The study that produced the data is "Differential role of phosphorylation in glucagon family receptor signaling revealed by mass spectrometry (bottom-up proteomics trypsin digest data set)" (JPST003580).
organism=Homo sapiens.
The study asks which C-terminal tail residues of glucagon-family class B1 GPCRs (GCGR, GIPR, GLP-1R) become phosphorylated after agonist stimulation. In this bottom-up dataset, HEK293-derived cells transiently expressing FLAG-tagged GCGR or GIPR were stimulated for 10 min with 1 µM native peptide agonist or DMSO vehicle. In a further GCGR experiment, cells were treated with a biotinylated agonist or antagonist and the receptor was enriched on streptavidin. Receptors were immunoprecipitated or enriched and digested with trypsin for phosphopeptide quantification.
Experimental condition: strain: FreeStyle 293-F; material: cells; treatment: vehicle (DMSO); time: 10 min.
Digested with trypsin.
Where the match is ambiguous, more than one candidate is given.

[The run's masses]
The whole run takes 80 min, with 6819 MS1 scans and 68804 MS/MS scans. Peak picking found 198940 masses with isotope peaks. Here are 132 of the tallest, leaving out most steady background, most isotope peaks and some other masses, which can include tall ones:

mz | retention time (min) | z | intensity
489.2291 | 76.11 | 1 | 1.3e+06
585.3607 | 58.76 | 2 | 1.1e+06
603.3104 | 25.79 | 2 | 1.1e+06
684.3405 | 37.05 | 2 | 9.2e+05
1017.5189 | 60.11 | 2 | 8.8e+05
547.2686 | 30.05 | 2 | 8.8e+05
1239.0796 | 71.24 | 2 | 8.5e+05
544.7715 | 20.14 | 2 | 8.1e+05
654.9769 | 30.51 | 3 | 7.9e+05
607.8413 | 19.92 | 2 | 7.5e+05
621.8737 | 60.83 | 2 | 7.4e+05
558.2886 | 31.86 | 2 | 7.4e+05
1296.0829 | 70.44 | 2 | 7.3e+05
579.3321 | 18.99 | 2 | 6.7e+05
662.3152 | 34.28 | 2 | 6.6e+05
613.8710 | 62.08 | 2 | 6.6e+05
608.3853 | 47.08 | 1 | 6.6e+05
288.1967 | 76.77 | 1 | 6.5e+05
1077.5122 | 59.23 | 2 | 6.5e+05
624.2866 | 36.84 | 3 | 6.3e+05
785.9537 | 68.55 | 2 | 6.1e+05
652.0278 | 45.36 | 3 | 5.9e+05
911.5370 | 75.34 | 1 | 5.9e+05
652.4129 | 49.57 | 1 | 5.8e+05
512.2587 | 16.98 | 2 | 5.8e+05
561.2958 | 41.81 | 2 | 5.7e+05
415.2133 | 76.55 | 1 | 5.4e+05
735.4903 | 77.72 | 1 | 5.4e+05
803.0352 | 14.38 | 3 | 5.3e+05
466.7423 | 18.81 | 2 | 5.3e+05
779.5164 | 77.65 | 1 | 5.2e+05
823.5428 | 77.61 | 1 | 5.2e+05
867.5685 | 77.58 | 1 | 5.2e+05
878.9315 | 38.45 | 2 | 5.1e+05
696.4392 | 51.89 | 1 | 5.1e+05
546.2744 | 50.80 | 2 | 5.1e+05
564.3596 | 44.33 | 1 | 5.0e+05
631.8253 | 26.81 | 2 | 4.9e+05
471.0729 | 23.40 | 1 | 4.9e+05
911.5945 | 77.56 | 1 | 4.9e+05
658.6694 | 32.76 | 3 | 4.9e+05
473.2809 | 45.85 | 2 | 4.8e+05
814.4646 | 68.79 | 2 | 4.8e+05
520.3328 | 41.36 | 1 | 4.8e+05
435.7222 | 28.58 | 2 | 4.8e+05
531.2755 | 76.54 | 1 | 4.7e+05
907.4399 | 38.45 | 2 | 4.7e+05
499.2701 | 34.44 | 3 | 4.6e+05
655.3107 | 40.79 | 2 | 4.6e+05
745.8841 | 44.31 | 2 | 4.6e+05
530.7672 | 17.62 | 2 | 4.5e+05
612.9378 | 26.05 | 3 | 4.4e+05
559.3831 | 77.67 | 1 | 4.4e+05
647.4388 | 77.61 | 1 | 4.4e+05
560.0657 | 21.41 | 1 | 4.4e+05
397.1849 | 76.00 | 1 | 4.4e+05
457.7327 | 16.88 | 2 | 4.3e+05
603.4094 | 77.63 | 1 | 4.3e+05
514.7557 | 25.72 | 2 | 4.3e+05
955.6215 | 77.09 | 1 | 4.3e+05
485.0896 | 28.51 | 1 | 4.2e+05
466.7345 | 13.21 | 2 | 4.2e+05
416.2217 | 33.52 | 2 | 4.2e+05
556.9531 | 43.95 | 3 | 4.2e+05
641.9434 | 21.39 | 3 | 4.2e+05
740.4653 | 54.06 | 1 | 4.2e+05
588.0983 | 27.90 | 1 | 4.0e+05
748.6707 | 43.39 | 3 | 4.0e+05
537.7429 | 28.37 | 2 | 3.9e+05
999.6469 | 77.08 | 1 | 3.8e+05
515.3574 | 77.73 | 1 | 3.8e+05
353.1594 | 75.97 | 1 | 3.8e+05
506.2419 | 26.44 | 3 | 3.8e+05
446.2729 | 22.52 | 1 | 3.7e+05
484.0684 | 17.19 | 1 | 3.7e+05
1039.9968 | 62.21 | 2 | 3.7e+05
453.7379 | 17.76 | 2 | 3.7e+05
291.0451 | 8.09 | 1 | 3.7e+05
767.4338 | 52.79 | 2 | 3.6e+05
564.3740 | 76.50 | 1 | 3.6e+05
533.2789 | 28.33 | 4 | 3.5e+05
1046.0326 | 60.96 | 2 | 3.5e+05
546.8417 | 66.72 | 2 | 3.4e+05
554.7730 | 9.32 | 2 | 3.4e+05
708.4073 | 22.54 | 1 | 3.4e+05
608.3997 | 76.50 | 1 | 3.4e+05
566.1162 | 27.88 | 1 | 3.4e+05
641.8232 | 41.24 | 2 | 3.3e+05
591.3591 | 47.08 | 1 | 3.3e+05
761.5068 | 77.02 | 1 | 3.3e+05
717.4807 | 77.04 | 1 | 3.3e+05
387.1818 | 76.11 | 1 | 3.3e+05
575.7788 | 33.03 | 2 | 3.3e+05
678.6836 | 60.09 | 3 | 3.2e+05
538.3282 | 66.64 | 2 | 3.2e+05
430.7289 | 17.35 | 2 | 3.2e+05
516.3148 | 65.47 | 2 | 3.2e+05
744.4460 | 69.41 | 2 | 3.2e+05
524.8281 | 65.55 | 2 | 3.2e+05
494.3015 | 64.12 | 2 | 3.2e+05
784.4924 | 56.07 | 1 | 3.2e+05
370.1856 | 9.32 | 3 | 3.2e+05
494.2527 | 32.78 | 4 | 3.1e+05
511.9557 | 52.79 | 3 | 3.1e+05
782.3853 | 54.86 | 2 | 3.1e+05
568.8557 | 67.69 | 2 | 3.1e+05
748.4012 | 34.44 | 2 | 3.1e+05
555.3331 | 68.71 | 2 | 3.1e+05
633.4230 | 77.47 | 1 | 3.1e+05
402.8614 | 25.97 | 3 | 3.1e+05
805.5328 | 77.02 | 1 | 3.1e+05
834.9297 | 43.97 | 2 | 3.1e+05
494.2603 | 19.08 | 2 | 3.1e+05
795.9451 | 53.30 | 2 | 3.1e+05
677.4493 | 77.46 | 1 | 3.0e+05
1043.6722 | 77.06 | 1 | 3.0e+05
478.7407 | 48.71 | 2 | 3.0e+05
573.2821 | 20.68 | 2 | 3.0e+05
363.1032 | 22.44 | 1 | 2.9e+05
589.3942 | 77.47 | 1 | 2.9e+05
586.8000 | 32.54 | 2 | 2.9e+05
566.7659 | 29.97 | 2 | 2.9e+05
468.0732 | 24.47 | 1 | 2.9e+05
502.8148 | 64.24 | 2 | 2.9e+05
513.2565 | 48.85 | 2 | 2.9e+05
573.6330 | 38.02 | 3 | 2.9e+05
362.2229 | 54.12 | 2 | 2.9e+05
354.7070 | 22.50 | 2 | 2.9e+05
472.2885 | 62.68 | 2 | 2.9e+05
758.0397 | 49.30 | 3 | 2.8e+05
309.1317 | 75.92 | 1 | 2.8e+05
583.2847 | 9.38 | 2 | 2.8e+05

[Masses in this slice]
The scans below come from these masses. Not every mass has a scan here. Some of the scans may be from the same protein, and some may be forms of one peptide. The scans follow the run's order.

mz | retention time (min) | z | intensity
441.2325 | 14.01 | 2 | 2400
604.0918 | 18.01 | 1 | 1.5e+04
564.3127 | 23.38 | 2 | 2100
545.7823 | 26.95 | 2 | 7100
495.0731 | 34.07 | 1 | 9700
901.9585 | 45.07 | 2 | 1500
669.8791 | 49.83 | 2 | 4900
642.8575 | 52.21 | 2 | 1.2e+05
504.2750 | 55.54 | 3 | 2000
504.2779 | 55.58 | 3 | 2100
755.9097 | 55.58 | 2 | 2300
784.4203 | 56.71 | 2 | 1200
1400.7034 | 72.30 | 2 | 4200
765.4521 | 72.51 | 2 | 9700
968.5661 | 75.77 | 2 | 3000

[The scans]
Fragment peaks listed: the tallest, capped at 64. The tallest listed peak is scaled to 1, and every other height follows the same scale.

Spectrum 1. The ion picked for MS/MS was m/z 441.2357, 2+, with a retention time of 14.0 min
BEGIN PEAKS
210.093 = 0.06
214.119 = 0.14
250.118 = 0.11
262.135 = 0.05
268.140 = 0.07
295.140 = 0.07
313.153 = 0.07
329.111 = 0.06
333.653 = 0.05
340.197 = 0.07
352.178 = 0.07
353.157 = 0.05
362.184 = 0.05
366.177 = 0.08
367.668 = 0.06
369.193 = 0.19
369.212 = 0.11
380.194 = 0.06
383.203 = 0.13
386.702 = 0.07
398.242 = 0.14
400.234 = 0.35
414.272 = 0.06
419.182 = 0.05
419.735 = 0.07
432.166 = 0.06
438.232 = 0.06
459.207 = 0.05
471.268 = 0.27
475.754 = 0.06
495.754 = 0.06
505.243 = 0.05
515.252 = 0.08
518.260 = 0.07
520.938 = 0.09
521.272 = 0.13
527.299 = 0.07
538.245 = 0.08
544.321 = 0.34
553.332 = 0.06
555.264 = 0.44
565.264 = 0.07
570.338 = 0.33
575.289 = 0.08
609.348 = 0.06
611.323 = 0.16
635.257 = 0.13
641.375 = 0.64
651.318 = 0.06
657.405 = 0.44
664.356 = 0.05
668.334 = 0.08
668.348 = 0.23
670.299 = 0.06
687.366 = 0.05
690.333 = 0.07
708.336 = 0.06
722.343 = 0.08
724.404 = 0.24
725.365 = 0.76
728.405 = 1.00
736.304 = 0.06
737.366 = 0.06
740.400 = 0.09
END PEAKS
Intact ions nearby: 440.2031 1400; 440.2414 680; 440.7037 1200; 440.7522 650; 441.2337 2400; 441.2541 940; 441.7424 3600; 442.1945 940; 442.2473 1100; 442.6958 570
Proposed peptide: [Carbamidomethyl]-VGIADGHR, probability 85%
From: ATP-dependent 6-phosphofructokinase, platelet type (PFKP, Q01813)
Matched peaks:
214.119	b2
352.178	y3-NH3
369.193	y3
398.242	b4
538.245	y5-NH3
555.264	y5
651.318	y6-NH3
668.348	y6
708.336	y7-NH3
725.365	y7

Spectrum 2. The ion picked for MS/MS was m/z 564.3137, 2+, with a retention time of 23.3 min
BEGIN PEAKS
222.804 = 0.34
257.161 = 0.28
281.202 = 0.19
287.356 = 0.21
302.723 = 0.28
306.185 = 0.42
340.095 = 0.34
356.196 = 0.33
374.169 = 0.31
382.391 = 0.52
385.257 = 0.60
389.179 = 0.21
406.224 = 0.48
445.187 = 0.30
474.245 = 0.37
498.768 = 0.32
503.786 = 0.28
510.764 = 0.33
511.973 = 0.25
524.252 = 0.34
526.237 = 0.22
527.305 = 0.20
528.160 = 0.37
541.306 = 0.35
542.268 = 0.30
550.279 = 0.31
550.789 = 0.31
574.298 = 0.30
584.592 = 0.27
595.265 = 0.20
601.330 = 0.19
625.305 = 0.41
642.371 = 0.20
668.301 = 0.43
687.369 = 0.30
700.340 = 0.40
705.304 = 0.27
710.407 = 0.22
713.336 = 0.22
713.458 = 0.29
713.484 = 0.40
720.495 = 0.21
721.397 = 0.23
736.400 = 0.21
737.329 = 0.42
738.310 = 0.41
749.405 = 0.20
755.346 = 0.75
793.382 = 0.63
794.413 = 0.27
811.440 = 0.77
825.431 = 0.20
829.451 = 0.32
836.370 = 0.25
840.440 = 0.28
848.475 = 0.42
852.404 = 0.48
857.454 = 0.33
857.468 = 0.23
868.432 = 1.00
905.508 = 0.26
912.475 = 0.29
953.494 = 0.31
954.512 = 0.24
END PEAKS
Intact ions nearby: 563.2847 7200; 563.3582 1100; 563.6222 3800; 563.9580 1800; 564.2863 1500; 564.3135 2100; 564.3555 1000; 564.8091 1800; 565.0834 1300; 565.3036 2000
Proposed peptide: [Carbamidomethyl]-NQDRPSLLK, probability 40% / NQD[Carbamidomethyl]RPSLLK, probability 5%
These differ only in where the modification sits.
From: Ceramide synthase 2 (CERS2, Q96G23), if the peptide is right
Matched peaks (top candidate):
668.301	b5
713.458	y6
737.329	b6-H2O
738.310	b6-NH3
755.346	b6
868.432	b7

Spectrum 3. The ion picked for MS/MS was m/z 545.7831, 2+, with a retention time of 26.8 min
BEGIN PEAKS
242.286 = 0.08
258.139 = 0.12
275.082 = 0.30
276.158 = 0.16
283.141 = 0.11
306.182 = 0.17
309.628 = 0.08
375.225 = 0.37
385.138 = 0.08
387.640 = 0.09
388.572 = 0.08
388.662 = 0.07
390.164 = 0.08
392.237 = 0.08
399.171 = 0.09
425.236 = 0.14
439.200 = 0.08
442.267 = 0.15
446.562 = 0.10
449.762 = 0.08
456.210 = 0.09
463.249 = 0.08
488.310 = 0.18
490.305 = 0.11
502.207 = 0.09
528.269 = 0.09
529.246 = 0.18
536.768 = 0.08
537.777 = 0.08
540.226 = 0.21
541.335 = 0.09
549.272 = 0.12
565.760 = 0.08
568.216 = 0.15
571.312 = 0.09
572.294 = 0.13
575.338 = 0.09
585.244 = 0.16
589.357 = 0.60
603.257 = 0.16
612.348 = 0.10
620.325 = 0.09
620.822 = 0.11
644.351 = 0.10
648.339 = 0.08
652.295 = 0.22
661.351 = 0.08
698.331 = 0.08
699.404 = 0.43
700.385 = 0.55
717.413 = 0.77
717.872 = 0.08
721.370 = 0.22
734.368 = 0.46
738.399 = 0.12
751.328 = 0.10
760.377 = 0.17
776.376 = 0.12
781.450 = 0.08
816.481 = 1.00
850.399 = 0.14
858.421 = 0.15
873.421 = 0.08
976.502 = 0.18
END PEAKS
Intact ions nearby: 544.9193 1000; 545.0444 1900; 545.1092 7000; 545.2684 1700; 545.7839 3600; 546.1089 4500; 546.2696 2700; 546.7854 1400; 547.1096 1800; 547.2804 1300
Proposed peptide: [Carbamidomethyl]-GC[Carbamidomethyl]VQTLVEK, probability 90%
From: Transportin-3 (TNPO3, Q9Y5L0)
Matched peaks:
275.082	b2
276.158	y2
375.225	y3
442.267	internal VQTL
488.310	y4
502.207	b4
536.768	parent-H2O++
585.244	b5-H2O
589.357	y5
603.257	b5
698.331	b6-H2O
699.404	y6-H2O
700.385	y6-NH3
717.413	y6
816.481	y7
976.502	y8

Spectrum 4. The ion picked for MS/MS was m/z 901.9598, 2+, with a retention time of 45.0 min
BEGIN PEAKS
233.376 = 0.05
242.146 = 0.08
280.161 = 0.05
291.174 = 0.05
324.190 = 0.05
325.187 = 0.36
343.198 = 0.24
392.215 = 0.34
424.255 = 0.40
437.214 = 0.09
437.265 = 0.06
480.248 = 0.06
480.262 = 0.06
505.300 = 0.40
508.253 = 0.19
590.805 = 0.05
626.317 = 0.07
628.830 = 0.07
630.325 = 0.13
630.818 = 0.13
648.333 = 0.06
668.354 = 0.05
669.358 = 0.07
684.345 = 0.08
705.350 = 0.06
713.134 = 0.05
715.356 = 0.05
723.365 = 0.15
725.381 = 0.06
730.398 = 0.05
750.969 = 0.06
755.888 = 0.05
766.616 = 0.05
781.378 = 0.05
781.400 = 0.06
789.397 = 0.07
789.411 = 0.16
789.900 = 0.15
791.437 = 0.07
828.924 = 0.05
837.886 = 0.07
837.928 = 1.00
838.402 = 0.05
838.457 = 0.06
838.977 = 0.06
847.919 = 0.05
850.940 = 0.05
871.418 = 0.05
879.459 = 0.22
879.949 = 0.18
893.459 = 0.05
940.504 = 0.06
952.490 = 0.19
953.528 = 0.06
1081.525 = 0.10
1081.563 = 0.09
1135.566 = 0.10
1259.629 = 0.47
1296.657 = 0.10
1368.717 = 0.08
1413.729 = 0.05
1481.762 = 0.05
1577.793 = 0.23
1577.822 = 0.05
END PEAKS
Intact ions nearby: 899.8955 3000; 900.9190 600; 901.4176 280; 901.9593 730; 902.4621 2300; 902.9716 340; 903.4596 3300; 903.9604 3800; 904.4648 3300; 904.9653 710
Proposed peptide: [Carbamidomethyl]-APPNATLEHFYLTSGK, probability 90%
From: Ceramide synthase 2 (CERS2, Q96G23)
Matched peaks:
392.215	y4
437.214	b4
505.300	y5
508.253	b5
626.317	internal PNATLE
648.333	y11++
668.354	y6
705.350	b7-NH3
789.397	y14++
828.924	y15-H2O++
837.928	y15++
893.459	parent-NH3++
952.490	y8
1081.525	y9
1135.566	b10
1577.793	y14

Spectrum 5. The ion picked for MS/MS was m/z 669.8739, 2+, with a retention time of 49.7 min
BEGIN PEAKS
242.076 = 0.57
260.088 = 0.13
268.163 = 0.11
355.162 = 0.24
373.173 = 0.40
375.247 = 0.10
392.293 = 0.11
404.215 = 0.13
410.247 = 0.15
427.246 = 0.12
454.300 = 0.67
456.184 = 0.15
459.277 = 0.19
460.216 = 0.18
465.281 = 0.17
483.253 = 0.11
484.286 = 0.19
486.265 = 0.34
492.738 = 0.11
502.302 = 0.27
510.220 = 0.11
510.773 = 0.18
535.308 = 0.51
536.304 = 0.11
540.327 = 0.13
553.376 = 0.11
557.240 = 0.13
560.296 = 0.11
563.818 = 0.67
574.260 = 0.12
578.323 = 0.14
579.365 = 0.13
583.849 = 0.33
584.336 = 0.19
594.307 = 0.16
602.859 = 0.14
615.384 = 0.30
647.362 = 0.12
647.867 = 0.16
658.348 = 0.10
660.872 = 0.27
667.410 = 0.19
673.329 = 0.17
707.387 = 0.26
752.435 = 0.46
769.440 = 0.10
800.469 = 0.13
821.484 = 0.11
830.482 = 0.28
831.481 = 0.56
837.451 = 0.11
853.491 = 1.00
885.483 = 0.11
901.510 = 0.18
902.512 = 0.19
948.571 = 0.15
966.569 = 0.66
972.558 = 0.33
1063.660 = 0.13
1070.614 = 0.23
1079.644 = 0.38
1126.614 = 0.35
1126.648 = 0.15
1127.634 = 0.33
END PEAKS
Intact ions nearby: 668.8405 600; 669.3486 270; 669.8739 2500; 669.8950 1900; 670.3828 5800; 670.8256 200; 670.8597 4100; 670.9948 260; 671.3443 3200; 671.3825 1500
Proposed peptide: [Carbamidomethyl]-DSLLTHIQNLK, probability 85%
From: Transportin-3 (TNPO3, Q9Y5L0)
Matched peaks:
242.076	b2-H2O
260.088	b2
355.162	b3-H2O
373.173	b3
427.246	y7++
465.281	internal LLTH
483.253	b8++
484.286	y4-H2O
486.265	b4
502.302	y4
540.327	y9++
583.849	y10++
615.384	y5
660.872	parent-H2O++
752.435	y6
837.451	b7
853.491	y7
948.571	y8-H2O
966.569	y8
1079.644	y9

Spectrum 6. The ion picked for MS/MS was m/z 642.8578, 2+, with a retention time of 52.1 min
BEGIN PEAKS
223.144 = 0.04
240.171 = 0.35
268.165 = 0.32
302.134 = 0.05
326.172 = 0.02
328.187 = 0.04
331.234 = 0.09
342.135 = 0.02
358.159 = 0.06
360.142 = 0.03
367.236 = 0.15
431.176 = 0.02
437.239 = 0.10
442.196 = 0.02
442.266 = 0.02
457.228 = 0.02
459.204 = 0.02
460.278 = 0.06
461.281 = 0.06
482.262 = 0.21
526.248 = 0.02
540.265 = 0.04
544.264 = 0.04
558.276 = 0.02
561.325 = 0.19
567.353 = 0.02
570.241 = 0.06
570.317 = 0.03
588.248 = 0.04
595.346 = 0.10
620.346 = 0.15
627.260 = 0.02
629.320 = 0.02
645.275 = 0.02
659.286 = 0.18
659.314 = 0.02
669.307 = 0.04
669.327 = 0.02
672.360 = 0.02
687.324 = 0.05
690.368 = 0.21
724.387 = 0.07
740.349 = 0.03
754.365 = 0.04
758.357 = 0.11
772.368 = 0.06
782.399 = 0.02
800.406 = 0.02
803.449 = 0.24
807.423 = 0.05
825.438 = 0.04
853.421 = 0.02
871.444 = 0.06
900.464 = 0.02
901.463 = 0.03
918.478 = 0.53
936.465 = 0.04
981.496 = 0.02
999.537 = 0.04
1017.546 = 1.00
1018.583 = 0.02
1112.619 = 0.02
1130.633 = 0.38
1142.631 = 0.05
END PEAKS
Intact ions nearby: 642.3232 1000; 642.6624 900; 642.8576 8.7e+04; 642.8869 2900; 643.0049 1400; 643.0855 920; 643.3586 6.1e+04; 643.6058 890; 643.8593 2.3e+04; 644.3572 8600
Proposed peptide: no confident match

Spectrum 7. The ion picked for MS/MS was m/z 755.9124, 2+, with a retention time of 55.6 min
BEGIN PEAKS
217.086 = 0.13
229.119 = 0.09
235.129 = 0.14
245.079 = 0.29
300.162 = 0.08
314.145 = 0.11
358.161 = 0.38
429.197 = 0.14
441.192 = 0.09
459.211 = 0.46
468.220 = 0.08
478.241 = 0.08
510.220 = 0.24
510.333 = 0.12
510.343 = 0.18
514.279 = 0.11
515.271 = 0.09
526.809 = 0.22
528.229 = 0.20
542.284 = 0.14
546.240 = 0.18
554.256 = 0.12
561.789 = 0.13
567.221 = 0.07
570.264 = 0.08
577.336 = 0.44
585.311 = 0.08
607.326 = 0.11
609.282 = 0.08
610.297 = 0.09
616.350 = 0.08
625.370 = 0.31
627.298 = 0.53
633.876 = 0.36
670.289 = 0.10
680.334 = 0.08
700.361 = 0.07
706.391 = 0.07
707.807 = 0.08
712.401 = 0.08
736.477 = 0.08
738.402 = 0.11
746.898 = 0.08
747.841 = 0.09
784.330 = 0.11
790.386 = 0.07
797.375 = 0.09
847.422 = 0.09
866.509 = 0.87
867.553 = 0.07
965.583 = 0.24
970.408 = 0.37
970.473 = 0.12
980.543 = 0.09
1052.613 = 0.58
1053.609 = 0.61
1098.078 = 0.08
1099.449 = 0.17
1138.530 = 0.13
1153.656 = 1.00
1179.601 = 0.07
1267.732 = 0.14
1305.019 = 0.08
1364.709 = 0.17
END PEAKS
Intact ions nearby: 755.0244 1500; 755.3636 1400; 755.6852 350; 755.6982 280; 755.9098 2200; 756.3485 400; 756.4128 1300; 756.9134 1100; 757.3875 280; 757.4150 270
Proposed peptide: DEITSVLQDHLIK, probability 99%
From: E3 ubiquitin-protein ligase listerin (LTN1, O94822)
Matched peaks:
217.086	a2
245.079	b2
358.161	b3
441.192	b4-H2O
459.211	b4
510.343	y4
526.809	y9++
528.229	b5-H2O
546.240	b5
577.336	y10++
625.370	y5
627.298	b6-H2O
633.876	y11++
746.898	parent-H2O++
866.509	y7
965.583	y8
1052.613	y9
1053.609	y9 isotope
1138.530	b10
1153.656	y10
1364.709	b12

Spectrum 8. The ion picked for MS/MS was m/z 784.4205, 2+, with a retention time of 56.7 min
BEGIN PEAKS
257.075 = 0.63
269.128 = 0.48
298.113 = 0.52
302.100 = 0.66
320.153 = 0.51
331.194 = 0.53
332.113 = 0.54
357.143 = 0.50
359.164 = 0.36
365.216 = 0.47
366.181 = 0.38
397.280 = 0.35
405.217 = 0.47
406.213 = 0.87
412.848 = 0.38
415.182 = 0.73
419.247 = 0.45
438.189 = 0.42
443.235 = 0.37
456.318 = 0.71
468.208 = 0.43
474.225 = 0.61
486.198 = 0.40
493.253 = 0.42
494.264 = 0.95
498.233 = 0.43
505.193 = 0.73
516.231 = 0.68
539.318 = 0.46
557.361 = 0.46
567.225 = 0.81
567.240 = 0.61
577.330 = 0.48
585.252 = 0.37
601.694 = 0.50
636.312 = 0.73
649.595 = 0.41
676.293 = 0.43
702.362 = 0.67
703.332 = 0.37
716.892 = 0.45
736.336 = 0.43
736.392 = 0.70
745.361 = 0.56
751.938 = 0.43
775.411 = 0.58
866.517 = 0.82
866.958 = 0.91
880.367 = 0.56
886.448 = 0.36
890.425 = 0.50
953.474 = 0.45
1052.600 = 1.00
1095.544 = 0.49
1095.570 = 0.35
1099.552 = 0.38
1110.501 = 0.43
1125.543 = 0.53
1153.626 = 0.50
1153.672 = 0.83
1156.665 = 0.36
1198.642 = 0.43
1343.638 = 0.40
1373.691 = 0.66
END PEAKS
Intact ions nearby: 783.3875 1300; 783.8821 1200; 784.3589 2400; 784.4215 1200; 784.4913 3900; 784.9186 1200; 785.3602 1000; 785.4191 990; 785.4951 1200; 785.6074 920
Proposed peptide: [Carbamidomethyl]-DEITSVLQDHLIK, probability 30%
From: E3 ubiquitin-protein ligase listerin (LTN1, O94822), if the peptide is right
Matched peaks:
302.100	b2
366.181	internal DHL
415.182	b3
516.231	b4
577.330	y10++
585.252	b5-H2O
702.362	b12-H2O++
736.392	y6-NH3
775.411	parent-H2O++
866.517	y7
1052.600	y9
1153.672	y10

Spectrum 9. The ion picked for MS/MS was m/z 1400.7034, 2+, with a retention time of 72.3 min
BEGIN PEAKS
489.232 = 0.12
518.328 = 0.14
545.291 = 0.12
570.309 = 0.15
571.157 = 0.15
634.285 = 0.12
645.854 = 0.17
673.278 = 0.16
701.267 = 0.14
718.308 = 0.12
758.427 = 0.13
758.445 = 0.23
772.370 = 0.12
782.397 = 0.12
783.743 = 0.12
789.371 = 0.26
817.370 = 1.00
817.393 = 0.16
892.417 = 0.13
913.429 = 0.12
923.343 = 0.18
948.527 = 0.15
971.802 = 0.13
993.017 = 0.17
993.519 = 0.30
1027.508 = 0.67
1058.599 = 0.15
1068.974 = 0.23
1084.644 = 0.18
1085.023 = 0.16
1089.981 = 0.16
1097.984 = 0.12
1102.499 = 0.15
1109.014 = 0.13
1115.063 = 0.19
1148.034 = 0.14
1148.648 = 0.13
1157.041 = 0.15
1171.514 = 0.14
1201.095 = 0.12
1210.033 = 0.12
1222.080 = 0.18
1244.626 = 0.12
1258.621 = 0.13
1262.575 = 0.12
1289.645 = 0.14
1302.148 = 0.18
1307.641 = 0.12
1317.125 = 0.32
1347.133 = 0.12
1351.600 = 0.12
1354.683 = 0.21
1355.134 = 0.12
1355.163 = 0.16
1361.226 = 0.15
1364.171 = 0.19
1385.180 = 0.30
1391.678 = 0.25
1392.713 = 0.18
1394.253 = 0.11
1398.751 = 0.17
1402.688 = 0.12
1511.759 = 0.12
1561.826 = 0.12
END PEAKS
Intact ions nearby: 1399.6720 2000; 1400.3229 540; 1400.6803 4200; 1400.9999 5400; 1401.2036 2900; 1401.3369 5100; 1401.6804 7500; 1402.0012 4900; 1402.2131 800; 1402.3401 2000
Proposed peptide: [Carbamidomethyl]-GSLSSNDVPLPDYAQDLNVIEEVIR, probability 40%
From: Dymeclin (DYM, Q7RTS9), if the peptide is right
Matched peaks:
489.232	b5
718.308	b7
758.445	y6
789.371	a8
817.370	b8
1027.508	b10
1084.644	y9
1398.751	y12
1561.826	y13

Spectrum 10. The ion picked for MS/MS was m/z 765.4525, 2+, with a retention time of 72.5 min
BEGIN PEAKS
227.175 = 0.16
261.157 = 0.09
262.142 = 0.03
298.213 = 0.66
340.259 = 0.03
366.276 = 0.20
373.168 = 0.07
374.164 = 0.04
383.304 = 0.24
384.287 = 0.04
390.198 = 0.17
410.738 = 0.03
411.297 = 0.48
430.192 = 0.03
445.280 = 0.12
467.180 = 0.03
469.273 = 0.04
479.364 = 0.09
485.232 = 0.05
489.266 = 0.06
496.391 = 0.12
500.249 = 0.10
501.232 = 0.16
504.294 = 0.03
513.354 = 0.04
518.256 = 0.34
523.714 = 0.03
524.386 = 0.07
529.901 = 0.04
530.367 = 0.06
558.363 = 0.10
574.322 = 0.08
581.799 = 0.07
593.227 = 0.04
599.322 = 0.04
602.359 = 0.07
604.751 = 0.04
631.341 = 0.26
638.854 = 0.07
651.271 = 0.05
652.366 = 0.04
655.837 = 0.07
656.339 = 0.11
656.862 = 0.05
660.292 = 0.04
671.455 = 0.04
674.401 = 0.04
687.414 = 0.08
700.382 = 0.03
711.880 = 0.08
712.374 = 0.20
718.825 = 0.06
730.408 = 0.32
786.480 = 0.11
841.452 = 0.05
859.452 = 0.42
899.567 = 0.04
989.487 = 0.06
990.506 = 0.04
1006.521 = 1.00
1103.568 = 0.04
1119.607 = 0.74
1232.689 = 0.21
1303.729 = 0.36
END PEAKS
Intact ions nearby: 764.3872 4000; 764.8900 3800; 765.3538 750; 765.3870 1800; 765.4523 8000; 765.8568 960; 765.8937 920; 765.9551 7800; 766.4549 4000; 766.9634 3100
Proposed peptide: LLALLFEVLQQDK, probability 99%
From: Transportin-3 (TNPO3, Q9Y5L0)
Matched peaks:
227.175	b2
262.142	y2
298.213	b3
373.168	y3-NH3
383.304	a4
390.198	y3
411.297	b4
445.280	internal ALLF
500.249	y4-H2O
501.232	y4-NH3
518.256	y4
524.386	b5
631.341	y5
652.366	y11++
671.455	b6
730.408	y6
859.452	y7
899.567	b8
989.487	y8-NH3
1006.521	y8
1119.607	y9
1232.689	y10
1303.729	y11

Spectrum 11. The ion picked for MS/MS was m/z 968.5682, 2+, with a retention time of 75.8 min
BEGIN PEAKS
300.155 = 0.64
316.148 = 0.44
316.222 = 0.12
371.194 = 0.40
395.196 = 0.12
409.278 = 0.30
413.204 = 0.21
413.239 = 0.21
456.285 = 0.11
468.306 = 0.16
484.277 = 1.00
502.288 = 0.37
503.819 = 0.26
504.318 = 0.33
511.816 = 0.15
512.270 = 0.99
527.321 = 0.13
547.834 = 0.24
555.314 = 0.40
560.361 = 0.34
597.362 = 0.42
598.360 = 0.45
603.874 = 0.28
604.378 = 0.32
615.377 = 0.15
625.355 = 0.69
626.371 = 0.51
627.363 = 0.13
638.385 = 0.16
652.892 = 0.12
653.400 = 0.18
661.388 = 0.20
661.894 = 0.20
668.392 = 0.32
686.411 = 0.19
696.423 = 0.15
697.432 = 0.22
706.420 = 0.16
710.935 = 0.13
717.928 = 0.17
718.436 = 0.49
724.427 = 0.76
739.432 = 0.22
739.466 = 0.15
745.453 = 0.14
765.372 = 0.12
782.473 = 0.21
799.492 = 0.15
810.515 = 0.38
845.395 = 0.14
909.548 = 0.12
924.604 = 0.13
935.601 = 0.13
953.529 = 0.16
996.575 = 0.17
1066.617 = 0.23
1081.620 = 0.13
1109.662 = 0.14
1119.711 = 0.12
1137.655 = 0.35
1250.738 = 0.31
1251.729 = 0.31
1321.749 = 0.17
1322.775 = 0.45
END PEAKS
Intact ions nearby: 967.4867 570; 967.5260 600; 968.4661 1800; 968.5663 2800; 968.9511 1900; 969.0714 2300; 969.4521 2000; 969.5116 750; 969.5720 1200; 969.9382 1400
Proposed peptide: DLSPVIVTQLALAIADLAL, probability 99%
From: Transportin-3 (TNPO3, Q9Y5L0)
Matched peaks:
300.155	internal IAD
316.148	b3
316.222	y3
371.194	internal AIAD
395.196	b4-H2O
409.278	internal PVIV
413.204	b4
413.239	y4-H2O
484.277	y5-H2O
502.288	y5
512.270	b5
597.362	y6-H2O
615.377	y6
625.355	b6
638.385	internal PVIVTQ
668.392	y7-H2O
686.411	y7
706.420	b7-H2O
724.427	b7
799.492	y8
953.529	b9
1066.617	b10
1109.662	a11
1137.655	b11
1250.738	b12

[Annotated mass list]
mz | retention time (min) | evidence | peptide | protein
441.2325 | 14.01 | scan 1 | [Carbamidomethyl]-VGIADGHR | PFKP
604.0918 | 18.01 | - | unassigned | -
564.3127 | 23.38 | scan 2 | [Carbamidomethyl]-NQDRPSLLK (only a guess) | CERS2, if the peptide is right
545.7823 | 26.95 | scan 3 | [Carbamidomethyl]-GC[Carbamidomethyl]VQTLVEK | TNPO3
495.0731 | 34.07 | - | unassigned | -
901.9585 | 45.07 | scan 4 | [Carbamidomethyl]-APPNATLEHFYLTSGK | CERS2
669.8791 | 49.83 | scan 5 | [Carbamidomethyl]-DSLLTHIQNLK | TNPO3
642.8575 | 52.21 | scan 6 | unassigned | -
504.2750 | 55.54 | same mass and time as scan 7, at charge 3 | DEITSVLQDHLIK | LTN1
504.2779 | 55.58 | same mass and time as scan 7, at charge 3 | DEITSVLQDHLIK | LTN1
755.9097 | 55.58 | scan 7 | DEITSVLQDHLIK | LTN1
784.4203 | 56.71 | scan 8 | [Carbamidomethyl]-DEITSVLQDHLIK (only a guess) | LTN1, if the peptide is right
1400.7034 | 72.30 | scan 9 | [Carbamidomethyl]-GSLSSNDVPLPDYAQDLNVIEEVIR (only a guess) | DYM, if the peptide is right
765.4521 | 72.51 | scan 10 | LLALLFEVLQQDK | TNPO3
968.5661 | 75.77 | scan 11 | DLSPVIVTQLALAIADLAL | TNPO3

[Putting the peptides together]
- Scans 3, 5, 10 and 11: 4 peptides of Transportin-3 (TNPO3, Q9Y5L0). These scans cover residues 88-117, 124-132 and 224-236 of its 923 residues.